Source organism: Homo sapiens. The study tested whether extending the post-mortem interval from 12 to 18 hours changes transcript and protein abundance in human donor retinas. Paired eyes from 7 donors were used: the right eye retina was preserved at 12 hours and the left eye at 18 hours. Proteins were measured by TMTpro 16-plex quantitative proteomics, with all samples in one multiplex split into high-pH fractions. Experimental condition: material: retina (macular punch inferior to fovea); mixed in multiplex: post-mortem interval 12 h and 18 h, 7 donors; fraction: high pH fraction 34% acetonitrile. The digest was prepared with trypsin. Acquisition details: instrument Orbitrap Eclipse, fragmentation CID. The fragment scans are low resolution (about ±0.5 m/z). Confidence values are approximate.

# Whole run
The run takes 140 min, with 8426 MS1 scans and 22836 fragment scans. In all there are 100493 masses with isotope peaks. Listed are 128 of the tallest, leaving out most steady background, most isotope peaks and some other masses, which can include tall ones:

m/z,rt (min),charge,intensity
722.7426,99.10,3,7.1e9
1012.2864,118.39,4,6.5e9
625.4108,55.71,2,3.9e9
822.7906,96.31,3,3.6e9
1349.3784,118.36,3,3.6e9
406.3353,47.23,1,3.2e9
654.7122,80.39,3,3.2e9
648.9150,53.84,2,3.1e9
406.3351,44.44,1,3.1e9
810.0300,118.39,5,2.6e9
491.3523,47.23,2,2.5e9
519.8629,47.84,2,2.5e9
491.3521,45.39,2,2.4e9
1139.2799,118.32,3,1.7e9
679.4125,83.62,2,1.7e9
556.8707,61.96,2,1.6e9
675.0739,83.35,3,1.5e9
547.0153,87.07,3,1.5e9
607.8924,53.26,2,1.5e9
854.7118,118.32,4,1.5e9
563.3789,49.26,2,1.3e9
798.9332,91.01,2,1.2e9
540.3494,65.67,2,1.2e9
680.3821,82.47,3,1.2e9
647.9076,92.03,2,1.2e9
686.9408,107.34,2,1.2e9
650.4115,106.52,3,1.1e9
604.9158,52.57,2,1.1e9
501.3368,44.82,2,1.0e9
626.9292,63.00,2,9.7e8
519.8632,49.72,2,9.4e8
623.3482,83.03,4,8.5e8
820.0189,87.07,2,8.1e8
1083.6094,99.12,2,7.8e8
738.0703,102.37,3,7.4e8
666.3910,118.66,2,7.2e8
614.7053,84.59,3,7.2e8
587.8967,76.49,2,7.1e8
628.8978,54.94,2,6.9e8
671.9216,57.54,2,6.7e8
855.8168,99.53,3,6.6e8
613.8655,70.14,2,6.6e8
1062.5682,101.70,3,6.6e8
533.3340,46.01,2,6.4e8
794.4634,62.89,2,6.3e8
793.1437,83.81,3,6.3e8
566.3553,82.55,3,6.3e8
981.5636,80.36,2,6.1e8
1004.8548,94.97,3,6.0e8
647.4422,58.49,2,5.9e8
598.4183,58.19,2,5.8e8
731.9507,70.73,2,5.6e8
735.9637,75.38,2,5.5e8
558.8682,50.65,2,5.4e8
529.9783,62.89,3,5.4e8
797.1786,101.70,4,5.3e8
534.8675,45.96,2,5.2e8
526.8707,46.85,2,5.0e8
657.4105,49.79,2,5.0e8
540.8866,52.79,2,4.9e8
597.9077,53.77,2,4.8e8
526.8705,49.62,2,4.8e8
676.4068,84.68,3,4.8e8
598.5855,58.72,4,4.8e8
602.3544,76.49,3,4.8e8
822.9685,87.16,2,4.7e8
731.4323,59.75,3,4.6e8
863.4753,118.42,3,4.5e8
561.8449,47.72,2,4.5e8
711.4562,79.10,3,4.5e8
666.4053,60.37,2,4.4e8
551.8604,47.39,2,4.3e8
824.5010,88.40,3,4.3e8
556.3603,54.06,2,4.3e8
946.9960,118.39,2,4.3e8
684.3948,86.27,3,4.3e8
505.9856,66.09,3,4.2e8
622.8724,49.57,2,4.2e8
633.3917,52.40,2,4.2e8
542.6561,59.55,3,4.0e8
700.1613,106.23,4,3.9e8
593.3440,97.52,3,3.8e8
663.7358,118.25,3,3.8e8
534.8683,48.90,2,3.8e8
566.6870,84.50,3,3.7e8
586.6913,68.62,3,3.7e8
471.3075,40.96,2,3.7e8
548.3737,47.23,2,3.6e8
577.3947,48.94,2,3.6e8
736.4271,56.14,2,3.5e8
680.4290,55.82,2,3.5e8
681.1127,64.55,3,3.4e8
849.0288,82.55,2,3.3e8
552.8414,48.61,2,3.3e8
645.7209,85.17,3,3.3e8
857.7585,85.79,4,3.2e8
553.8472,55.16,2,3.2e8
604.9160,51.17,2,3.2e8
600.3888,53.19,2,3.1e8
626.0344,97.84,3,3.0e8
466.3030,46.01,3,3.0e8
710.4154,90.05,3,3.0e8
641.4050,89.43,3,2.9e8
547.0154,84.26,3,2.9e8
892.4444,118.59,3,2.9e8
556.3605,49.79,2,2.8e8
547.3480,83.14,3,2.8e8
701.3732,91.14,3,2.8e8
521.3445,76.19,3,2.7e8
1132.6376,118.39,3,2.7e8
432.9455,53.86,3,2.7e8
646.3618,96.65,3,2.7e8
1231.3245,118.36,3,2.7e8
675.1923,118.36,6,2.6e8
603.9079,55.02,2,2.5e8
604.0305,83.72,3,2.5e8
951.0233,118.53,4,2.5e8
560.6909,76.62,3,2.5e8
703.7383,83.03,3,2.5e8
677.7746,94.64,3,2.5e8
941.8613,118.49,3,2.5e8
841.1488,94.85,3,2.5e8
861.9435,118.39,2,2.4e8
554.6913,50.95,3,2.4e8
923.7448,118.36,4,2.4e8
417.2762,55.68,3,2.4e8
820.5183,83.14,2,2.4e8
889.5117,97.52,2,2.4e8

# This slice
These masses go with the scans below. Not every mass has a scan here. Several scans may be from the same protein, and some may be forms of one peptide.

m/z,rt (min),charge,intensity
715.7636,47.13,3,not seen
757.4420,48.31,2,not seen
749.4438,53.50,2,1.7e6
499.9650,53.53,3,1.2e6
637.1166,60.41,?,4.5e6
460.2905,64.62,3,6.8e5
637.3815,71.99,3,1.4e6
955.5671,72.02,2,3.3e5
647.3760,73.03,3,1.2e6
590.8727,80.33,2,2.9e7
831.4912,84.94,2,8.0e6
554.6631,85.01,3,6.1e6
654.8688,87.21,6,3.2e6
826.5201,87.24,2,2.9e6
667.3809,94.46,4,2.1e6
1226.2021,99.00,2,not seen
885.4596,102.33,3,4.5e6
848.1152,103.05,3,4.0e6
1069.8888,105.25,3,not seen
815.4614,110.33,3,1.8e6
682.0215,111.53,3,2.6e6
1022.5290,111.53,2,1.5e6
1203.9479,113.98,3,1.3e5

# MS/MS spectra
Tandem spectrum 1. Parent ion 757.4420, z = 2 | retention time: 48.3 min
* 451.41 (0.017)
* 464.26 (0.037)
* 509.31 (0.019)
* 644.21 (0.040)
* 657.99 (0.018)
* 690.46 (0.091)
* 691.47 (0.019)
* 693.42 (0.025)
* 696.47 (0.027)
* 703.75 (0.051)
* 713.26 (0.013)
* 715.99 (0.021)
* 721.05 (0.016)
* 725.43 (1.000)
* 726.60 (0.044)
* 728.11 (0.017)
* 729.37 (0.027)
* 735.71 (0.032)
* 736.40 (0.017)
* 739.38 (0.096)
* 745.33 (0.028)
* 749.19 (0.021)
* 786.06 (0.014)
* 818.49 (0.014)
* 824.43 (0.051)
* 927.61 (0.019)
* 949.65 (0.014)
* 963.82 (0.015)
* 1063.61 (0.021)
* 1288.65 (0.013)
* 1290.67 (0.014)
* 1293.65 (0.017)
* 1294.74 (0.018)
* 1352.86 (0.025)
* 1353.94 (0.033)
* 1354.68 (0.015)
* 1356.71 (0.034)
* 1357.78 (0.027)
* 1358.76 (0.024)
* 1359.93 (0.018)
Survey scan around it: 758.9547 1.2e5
Candidate sequences:
#1 [TMTpro]-M[Oxidation]LMQPAAK[TMTpro] [tentative]
Explained peaks: y4 at 690.46 | y4+i at 691.47 | b3 at 696.47 | b4 at 824.43 | b7 at 1063.61

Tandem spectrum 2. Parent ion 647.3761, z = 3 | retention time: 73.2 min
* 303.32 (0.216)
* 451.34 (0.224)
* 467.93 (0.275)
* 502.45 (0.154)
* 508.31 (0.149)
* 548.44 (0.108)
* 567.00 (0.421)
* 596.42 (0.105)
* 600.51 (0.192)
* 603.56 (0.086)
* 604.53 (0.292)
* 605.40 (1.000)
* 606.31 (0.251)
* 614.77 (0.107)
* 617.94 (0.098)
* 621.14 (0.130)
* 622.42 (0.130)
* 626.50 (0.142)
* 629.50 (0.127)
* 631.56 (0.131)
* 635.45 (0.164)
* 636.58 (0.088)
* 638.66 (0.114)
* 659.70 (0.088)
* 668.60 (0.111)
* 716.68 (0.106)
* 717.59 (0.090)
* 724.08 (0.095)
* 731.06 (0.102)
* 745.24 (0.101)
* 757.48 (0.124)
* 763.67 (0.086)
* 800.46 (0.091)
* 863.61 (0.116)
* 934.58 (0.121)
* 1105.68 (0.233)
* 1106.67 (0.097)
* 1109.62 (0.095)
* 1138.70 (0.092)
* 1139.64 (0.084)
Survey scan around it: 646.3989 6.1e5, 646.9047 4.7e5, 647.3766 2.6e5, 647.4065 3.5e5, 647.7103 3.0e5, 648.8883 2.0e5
Candidate sequences:
#1 [TMTpro]-LANLFASEGQPGK[TMTpro] [confident]
Explained peaks: y3^2 at 303.32 | y1 at 451.34 | b6^2 at 467.93 | b7-H2O^2 at 502.45 | y2 at 508.31 | b8-H2O^2 at 567.00 | b9^2 at 604.53 | y3 at 605.40 | y3+i at 606.31 | b10^2 at 668.60 | b5 at 863.61 | b6 at 934.58

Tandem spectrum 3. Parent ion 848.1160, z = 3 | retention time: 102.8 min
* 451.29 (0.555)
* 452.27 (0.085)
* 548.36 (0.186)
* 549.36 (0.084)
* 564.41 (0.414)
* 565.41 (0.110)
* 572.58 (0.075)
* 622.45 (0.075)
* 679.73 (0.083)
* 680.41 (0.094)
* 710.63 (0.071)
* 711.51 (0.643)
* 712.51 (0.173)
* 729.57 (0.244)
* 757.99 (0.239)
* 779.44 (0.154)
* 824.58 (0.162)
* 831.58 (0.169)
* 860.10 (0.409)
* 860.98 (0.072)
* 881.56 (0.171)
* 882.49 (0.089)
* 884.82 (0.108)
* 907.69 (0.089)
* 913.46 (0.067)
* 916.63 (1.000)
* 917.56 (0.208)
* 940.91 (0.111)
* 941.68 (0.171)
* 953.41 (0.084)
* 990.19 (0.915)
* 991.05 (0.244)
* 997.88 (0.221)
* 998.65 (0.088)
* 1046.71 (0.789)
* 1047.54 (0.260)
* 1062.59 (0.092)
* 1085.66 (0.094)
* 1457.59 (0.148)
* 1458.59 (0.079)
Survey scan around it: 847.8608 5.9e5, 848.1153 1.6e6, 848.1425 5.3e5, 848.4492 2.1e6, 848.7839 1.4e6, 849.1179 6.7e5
Candidate sequences:
#1 [TMTpro]-WQFM[Oxidation]SDGADVGFGIFLK[TMTpro] [fairly confident]
Explained peaks: y1 at 451.29 | y1+i at 452.27 | y2 at 564.41 | y2+i at 565.41 | b8^2 at 622.45 | b9^2 at 679.73 | y3 at 711.51 | y3+i at 712.51 | b10^2 at 729.57 | b11^2 at 757.99 | y4 at 824.58 | b12^2 at 831.58 | b13^2 at 860.10 | y5 at 881.56 | y5+i at 882.49 | b14-H2O^2 at 907.69 | b4 at 913.46 | b14^2 at 916.63 | b15^2 at 990.19 | b16^2 at 1046.71 | y7 at 1085.66 | b10 at 1457.59 | b10+i at 1458.59

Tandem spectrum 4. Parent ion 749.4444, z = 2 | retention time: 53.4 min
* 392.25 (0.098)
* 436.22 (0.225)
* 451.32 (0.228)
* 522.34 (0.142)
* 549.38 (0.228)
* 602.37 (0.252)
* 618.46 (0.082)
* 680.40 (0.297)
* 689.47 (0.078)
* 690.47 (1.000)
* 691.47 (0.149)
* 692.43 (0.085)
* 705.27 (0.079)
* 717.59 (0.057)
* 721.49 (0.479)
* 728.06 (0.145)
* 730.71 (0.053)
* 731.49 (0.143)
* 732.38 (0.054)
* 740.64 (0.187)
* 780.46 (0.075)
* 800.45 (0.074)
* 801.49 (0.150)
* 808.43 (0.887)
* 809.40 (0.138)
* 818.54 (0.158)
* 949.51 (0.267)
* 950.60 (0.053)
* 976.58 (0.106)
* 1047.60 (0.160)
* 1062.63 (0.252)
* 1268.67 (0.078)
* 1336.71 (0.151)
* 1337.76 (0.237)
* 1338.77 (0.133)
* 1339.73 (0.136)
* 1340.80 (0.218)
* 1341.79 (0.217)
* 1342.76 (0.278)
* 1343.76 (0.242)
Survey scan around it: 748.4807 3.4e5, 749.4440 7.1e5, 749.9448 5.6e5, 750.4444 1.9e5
Candidate sequences:
#1 [TMTpro]-MLMQPAAK[TMTpro] [confident]
Explained peaks: b1 at 436.22 | y1 at 451.32 | y2 at 522.34 | b2 at 549.38 | b3 at 680.40 | y4 at 690.47 | y4+i at 691.47 | precursor-H2O^2 at 740.64 | a4 at 780.46 | y5-H2O at 800.45 | y5-NH3 at 801.49 | b4 at 808.43 | b4+i at 809.40 | y5 at 818.54 | y6 at 949.51 | y6+i at 950.60 | b6 at 976.58 | b7 at 1047.60 | y7 at 1062.63

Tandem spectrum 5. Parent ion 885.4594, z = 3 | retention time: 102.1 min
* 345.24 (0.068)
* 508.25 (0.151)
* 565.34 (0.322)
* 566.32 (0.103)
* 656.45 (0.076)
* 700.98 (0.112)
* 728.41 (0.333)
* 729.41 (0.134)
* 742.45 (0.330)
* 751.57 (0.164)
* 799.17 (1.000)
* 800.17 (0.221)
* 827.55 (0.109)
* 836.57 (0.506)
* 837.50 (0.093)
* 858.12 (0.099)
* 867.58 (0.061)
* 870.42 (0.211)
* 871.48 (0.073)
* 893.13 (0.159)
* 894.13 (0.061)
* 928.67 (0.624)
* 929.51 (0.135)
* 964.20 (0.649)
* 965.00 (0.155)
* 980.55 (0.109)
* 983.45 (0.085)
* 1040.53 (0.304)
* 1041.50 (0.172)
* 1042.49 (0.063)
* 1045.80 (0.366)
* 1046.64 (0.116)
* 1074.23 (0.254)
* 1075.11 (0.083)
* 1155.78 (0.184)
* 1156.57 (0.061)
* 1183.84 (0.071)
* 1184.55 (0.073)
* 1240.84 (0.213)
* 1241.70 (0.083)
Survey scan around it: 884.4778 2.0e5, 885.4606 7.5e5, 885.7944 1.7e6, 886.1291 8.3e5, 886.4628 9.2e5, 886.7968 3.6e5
Candidate sequences:
#1 [TMTpro]-LAAC[Carbamidomethyl]FLDSM[Oxidation]ATLGLAAYGYGIR [fairly confident]
Explained peaks: y3 at 345.24 | y4 at 508.25 | y5 at 565.34 | y5+i at 566.32 | b10^2 at 700.98 | y6 at 728.41 | y6+i at 729.41 | b11-H2O^2 at 742.45 | b11^2 at 751.57 | b13-H2O^2 at 827.55 | b13^2 at 836.57 | b5 at 867.58 | y8 at 870.42 | y8+i at 871.48 | b14^2 at 893.13 | b15^2 at 928.67 | b16^2 at 964.20 | b6 at 980.55 | y9 at 983.45 | y10 at 1040.53 | y10+i at 1041.50 | b17^2 at 1045.80 | b18^2 at 1074.23 | b19^2 at 1155.78 | b20^2 at 1184.55 | b21^2 at 1240.84

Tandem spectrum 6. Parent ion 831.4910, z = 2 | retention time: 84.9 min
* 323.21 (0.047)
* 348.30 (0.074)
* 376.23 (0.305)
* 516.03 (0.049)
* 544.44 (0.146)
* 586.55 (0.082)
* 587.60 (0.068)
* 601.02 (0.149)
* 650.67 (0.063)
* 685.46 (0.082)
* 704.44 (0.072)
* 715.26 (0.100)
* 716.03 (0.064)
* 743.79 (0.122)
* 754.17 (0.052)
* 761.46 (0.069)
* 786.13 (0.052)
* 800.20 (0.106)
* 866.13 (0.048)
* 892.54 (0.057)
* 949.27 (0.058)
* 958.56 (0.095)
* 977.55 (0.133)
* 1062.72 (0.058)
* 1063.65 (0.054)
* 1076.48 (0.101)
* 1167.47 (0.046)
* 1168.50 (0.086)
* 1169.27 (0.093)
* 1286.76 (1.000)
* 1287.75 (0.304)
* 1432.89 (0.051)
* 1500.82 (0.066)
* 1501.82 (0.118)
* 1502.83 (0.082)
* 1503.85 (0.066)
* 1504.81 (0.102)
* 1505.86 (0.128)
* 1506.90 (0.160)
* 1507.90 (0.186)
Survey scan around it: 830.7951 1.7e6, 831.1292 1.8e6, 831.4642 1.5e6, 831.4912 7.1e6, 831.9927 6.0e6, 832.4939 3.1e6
Candidate sequences:
#1 [TMTpro]-APLVC[Carbamidomethyl]LPVFVSR [fairly confident]
Explained peaks: a1 at 348.30 | b1 at 376.23 | b3 or y10-H2O^2 at 586.55 | b4 at 685.46 | y6 at 704.44 | b6 at 958.56 | y8 at 977.55 | y9 at 1076.48 | y11 at 1286.76 | y11+i at 1287.75

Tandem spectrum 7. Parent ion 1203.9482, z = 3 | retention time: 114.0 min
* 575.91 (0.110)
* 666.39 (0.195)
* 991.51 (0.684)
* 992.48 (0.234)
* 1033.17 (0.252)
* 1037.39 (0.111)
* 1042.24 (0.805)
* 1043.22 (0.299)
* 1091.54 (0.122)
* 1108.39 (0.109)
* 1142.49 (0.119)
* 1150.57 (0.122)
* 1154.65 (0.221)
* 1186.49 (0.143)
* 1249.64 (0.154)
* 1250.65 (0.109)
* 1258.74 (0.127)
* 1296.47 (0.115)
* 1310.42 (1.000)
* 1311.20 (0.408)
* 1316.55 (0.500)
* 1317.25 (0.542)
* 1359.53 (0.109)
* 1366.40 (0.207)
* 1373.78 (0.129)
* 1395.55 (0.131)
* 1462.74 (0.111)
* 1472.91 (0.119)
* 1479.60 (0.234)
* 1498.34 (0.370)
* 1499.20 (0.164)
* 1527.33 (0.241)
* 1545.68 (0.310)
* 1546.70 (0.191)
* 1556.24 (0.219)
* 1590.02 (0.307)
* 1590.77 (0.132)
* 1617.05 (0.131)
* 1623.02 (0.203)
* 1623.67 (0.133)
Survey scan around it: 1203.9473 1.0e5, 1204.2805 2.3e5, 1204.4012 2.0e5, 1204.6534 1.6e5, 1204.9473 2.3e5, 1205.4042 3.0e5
Candidate sequences:
#1 [TMTpro]-LLFSAESFC[Carbamidomethyl]WPEWGLAEQYPEVGTGK[TMTpro] [tentative]
Explained peaks: y4 at 666.39 | y7 at 991.51 | y7+i at 992.48 | y16^2 at 1033.17 | y8 at 1154.65 | b19^2 at 1310.42 | b9 at 1359.53 | b22^2 at 1472.91 | b10 at 1545.68 | b10+i at 1546.70

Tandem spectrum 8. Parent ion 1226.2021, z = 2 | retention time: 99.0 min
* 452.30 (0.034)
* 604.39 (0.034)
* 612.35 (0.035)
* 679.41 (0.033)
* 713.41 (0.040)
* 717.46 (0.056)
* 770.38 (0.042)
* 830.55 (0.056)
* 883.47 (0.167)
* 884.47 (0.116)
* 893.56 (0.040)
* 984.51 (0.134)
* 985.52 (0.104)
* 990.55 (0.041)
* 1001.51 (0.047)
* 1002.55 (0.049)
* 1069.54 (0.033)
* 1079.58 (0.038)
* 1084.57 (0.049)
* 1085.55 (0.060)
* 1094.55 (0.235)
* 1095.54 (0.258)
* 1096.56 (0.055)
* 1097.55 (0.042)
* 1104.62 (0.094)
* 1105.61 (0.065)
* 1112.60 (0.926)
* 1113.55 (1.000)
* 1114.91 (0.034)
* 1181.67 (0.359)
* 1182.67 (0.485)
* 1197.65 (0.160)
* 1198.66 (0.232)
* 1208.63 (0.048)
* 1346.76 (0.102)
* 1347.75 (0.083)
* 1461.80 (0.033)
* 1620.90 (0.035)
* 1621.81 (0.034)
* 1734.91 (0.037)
Candidate sequences:
#1 [TMTpro]-WLLLC[Carbamidomethyl]NPGLADTIVEK[TMTpro] as its M+1 isotope [leaning]
#2 [TMTpro]-WLLLC[Carbamidomethyl]N[Deamidated]PGLADTIVEK[TMTpro] [doubtful]
Explained peaks for the first candidate: b2 at 604.39 | y3 at 679.41 | b3 at 717.46 | b4 at 830.55 | y5 at 893.56 | y7 at 1079.58 | b6 at 1104.62 | b6+i at 1105.61 | y10 at 1346.76 | y10+i at 1347.75 | y12 at 1620.90 | y12+i at 1621.81

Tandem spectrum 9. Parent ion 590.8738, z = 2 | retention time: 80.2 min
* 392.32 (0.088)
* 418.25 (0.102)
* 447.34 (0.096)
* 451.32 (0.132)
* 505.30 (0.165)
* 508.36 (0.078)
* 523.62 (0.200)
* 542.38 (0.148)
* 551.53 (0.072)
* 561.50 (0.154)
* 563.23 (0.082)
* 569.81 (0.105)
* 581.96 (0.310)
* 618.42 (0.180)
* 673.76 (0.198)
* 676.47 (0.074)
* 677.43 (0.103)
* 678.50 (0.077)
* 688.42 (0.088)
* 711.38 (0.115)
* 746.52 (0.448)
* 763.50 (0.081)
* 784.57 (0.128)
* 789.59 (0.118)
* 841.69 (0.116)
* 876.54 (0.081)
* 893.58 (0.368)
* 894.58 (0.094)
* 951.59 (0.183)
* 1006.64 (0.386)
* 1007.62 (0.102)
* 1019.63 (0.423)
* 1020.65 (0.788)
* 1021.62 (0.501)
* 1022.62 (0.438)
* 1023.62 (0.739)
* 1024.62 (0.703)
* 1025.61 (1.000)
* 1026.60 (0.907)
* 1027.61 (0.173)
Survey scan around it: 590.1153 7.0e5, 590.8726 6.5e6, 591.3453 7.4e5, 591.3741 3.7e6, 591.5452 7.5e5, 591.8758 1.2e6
Candidate sequences:
#1 [TMTpro]-SLLQFLR [confident]
Explained peaks: b1 at 392.32 | y3-NH3 at 418.25 | b2 at 505.30 | y4 at 563.23 | precursor-H2O^2 at 581.96 | b3 at 618.42 | y5 at 676.47 | b4 at 746.52 | y6 at 789.59 | b5-NH3 at 876.54 | b5 at 893.58 | b5+i at 894.58 | b6 at 1006.64 | b6+i at 1007.62

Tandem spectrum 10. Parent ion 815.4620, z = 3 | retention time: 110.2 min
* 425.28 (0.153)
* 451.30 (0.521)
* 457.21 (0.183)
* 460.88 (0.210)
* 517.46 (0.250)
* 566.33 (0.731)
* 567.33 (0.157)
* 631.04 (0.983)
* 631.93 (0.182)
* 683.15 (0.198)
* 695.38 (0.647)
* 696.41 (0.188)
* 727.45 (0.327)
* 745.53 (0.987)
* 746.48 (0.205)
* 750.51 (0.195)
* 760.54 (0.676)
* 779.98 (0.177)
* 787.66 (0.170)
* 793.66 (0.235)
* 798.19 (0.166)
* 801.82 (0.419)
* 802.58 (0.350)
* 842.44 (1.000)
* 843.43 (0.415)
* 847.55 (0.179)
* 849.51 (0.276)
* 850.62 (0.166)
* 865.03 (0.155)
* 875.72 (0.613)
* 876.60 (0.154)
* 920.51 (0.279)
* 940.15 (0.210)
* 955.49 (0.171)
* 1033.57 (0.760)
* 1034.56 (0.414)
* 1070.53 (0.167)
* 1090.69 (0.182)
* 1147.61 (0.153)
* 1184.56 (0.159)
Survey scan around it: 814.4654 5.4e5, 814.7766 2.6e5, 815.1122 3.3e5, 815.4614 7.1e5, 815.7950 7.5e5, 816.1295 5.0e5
Candidate sequences:
#1 [TMTpro]-FLGQVAINLNDIFEDK[TMTpro] [confident]
Explained peaks: b5^2 at 425.28 | y1 at 451.30 | b6^2 at 460.88 | b7^2 at 517.46 | y2 at 566.33 | y2+i at 567.33 | b9^2 at 631.04 | y3 at 695.38 | y3+i at 696.41 | b11^2 at 745.53 | b4 at 750.51 | b12^2 at 801.82 | y4 at 842.44 | y4+i at 843.43 | b5 at 849.51 | b5+i at 850.62 | b13^2 at 875.72 | b6 at 920.51 | b14^2 at 940.15 | y5 at 955.49 | b7 at 1033.57 | b7+i at 1034.56 | y6 at 1070.53 | b8 at 1147.61 | y7 at 1184.56

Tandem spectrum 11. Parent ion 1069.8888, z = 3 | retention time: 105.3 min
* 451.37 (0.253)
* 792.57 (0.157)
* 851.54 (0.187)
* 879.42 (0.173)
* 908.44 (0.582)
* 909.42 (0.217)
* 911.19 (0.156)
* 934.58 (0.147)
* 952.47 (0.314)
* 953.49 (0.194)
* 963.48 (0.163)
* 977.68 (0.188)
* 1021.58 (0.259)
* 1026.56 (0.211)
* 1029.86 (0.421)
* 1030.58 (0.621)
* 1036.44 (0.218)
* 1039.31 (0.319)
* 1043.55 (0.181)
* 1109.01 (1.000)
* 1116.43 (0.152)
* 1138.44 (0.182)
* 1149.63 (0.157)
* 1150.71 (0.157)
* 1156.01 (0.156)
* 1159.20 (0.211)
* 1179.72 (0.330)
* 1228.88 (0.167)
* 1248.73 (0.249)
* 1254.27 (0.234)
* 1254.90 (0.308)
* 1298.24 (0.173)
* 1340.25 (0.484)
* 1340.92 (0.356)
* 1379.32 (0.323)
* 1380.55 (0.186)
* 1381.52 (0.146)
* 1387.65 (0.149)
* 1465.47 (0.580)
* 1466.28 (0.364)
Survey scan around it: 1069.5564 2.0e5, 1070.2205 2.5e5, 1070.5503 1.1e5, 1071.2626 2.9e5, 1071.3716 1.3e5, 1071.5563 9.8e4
Candidate sequences:
#1 [TMTpro]-C[Carbamidomethyl]MVALFSNC[Carbamidomethyl]PVAYQILQGN[Deamidated]GDLK[TMTpro] [leaning]
Explained peaks: y1 at 451.37 | b11^2 at 792.57 | y5 at 851.54 | b5 at 879.42 | y6 at 908.44 | y14^2 at 911.19 | b6 at 1026.56 | b15^2 at 1029.86 | y7 at 1036.44 | y8 at 1149.63 | b22^2 at 1379.32 | b9 at 1387.65

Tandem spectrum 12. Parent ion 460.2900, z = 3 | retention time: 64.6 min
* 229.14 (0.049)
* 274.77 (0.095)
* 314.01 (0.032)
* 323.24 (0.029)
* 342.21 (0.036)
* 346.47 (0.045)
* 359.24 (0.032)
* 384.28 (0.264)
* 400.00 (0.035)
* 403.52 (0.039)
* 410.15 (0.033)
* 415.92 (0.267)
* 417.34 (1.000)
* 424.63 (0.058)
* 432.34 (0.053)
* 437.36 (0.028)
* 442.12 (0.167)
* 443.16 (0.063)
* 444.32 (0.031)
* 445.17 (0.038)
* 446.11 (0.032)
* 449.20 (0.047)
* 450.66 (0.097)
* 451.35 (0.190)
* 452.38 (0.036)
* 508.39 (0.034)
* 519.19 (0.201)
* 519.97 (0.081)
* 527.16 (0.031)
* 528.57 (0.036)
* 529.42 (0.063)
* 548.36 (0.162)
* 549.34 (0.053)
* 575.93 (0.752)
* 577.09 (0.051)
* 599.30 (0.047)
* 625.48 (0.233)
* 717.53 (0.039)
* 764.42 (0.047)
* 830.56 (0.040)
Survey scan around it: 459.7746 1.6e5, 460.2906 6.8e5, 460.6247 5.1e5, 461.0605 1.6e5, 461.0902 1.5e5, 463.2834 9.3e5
Candidate sequences:
#1 [TMTpro]-NELGLPK[TMTpro] [tentative]
#2 [TMTpro]-NEIGLPK[TMTpro] [tentative]
Explained peaks for the first candidate: y2^2 or b2^2 at 274.77 | y1 at 451.35 | y1+i at 452.38 | y2 or b2 at 548.36

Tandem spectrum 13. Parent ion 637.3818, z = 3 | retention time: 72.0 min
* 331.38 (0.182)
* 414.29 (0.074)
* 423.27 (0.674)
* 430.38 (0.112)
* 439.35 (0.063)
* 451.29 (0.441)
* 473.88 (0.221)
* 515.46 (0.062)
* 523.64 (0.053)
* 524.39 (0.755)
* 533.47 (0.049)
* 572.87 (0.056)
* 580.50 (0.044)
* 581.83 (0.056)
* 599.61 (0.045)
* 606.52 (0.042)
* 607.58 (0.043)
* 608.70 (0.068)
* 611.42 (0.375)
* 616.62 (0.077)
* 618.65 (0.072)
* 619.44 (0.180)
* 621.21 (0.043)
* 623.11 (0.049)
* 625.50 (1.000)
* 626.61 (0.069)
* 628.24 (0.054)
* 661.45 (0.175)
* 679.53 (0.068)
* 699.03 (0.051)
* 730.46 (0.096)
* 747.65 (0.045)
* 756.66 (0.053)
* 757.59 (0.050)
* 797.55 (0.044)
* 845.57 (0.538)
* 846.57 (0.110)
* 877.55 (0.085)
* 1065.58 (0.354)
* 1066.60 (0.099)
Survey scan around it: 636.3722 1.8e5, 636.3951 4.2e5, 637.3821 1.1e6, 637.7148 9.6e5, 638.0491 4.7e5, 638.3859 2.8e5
Candidate sequences:
#1 [TMTpro]-SIWSVSTPSPIK[TMTpro] [fairly confident]
Explained peaks: y3^2 at 331.38 | y5^2 at 423.27 | y1 at 451.29 | y6^2 or b6-H2O^2 at 473.88 | b7-H2O^2 at 524.39 | b7^2 at 533.47 | b8-H2O^2 at 572.87 | b8^2 at 581.83 | b9^2 at 625.50 | y3 at 661.45 | b11^2 or y4-H2O at 730.46 | y5 at 845.57 | y5+i at 846.57 | b5 at 877.55 | b7 at 1065.58 | b7+i at 1066.60

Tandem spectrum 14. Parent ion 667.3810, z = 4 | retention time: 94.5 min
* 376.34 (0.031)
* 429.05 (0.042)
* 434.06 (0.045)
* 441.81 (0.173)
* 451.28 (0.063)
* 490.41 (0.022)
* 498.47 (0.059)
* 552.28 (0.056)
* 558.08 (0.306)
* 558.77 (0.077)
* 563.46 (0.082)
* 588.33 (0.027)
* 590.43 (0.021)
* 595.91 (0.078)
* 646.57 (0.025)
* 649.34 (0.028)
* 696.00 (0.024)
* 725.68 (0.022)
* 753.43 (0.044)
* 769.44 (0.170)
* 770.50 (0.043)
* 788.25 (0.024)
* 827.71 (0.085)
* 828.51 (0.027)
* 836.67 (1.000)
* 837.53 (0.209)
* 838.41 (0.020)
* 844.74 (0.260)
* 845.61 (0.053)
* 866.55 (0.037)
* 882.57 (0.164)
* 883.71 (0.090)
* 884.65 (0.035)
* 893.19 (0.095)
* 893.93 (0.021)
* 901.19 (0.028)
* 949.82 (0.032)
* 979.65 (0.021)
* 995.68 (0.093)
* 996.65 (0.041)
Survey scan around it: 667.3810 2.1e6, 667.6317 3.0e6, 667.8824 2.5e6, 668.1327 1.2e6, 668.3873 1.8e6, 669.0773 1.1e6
Candidate sequences:
#1 [TMTpro]-TLSYLLPAIVHIN[Deamidated]HQPFLER [tentative]
#2 [TMTpro]-TLSYLLPAIVHINHQ[Deamidated]PFLER [doubtful]
Explained peaks for the first candidate: b5^2 at 441.81 | y14^3 at 558.08 | b3-H2O at 588.33 | y10^2 at 646.57 | b4 at 769.44 | b4+i at 770.50 | y13^2 at 788.25 | y14-H2O^2 at 827.71 | y14^2 at 836.67 | b5 at 882.57 | b5+i at 883.71 | y15^2 at 893.19 | y16^2 at 949.82 | b6 at 995.68 | b6+i at 996.65

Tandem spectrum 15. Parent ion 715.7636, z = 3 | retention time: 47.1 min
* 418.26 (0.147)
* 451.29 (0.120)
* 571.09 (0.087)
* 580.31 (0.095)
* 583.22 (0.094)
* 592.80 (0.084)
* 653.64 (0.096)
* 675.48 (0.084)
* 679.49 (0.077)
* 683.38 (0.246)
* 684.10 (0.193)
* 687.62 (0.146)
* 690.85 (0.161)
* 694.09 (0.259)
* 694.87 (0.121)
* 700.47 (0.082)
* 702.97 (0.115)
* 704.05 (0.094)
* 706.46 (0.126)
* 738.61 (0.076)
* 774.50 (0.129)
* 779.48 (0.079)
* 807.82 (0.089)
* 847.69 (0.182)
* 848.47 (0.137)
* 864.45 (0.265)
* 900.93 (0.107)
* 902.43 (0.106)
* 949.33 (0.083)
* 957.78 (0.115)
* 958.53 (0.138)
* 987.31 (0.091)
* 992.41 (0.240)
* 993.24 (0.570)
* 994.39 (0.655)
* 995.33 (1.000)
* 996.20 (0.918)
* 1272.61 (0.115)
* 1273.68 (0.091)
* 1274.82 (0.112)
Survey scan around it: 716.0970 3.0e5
Candidate sequences:
#1 [TMTpro]-LLGSAGSNK[TMTpro]EEK[TMTpro] [fairly confident]
Explained peaks: b1 at 418.26 | y1 at 451.29 | y2 at 580.31 | b4 at 675.48 | y7^2 at 700.47 | b10-H2O^2 at 774.50 | y9^2 at 779.48 | y10^2 at 807.82 | y11^2 at 864.45

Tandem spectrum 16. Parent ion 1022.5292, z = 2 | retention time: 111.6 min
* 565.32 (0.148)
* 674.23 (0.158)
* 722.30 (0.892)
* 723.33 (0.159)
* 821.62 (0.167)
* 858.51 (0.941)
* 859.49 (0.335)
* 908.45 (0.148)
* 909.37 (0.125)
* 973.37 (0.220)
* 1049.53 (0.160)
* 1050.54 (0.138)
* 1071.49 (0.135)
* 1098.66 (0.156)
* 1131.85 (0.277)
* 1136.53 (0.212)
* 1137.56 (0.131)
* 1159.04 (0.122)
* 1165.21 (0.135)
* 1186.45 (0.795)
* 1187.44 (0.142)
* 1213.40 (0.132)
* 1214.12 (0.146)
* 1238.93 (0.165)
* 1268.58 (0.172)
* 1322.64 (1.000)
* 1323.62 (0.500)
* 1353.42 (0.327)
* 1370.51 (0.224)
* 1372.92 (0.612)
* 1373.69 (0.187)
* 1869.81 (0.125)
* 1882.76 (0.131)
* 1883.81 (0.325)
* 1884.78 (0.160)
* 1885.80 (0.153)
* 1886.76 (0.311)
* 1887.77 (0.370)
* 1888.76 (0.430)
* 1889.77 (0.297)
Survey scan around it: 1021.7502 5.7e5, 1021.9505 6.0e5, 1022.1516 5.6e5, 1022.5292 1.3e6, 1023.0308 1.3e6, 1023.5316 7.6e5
Candidate sequences:
#1 [TMTpro]-GSASDWYDALC[Carbamidomethyl]ILLR [fairly confident]
Explained peaks: y5 at 674.23 | b5 at 722.30 | b5+i at 723.33 | y7 at 858.51 | y7+i at 859.49 | b6 at 908.45 | y8 at 973.37 | b7 at 1071.49 | y9 at 1136.53 | y9+i at 1137.56 | b8 at 1186.45 | b8+i at 1187.44 | y10 at 1322.64 | y10+i at 1323.62 | b10 at 1370.51 | b14 at 1869.81

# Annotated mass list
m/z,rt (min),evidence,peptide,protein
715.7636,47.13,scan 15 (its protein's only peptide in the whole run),[TMTpro]-LLGSAGSNK[TMTpro]EEK[TMTpro],NEMF (rests on one peptide)
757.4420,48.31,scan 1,[TMTpro]-M[Oxidation]LMQPAAK[TMTpro] (uncertain),"LANCL2, if the peptide is right"
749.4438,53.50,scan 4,[TMTpro]-MLMQPAAK[TMTpro],LANCL2
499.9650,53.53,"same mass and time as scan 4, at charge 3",[TMTpro]-MLMQPAAK[TMTpro],LANCL2
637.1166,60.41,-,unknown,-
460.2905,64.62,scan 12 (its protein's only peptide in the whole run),[TMTpro]-NELGLPK[TMTpro] (I or L uncertain),VAV1 (or a close relative) (rests on one peptide)
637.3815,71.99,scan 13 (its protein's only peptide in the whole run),[TMTpro]-SIWSVSTPSPIK[TMTpro],ANK3 (rests on one peptide)
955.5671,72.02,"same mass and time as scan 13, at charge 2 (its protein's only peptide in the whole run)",[TMTpro]-SIWSVSTPSPIK[TMTpro],ANK3 (rests on one peptide)
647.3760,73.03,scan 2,[TMTpro]-LANLFASEGQPGK[TMTpro],C11orf54
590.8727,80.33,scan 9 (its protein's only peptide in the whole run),[TMTpro]-SLLQFLR,HDDC2 (rests on one peptide)
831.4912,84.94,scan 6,[TMTpro]-APLVC[Carbamidomethyl]LPVFVSR,C11orf54
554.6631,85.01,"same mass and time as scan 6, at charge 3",[TMTpro]-APLVC[Carbamidomethyl]LPVFVSR,C11orf54
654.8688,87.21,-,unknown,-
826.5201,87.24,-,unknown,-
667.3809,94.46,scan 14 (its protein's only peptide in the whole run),[TMTpro]-TLSYLLPAIVHIN[Deamidated]HQPFLER (uncertain),"DDX5, if the peptide is right (rests on one peptide)"
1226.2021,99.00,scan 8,[TMTpro]-WLLLC[Carbamidomethyl]NPGLADTIVEK[TMTpro] as its M+1 isotope (uncertain),PYGB
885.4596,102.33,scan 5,[TMTpro]-LAAC[Carbamidomethyl]FLDSM[Oxidation]ATLGLAAYGYGIR,PYGB (or a close relative)
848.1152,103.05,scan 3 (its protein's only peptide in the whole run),[TMTpro]-WQFM[Oxidation]SDGADVGFGIFLK[TMTpro],SEC14L2 (rests on one peptide)
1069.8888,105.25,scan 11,[TMTpro]-C[Carbamidomethyl]MVALFSNC[Carbamidomethyl]PVAYQILQGN[Deamidated]GDLK[TMTpro] (uncertain),"USP9X, if the peptide is right"
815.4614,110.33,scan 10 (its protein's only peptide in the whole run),[TMTpro]-FLGQVAINLNDIFEDK[TMTpro],RAB11FIP2 (rests on one peptide)
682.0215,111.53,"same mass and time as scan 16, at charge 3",[TMTpro]-GSASDWYDALC[Carbamidomethyl]ILLR,USP9X
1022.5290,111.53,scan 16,[TMTpro]-GSASDWYDALC[Carbamidomethyl]ILLR,USP9X
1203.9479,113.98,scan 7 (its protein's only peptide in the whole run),[TMTpro]-LLFSAESFC[Carbamidomethyl]WPEWGLAEQYPEVGTGK[TMTpro] (uncertain),"PLOD3, if the peptide is right (rests on one peptide)"

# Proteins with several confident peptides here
- Scans 2 and 6: 2 peptides of Ester hydrolase C11orf54 (C11orf54, Q9H0W9). These scans cover residues 157-169 and 245-256 of its 315 residues.
- Scans 5 and 8: 2 peptides of Glycogen phosphorylase, brain form (PYGB, P11216). These scans cover residues 140-161 and 492-507 of its 843 residues. 1 of the peptides could also come from a close relative.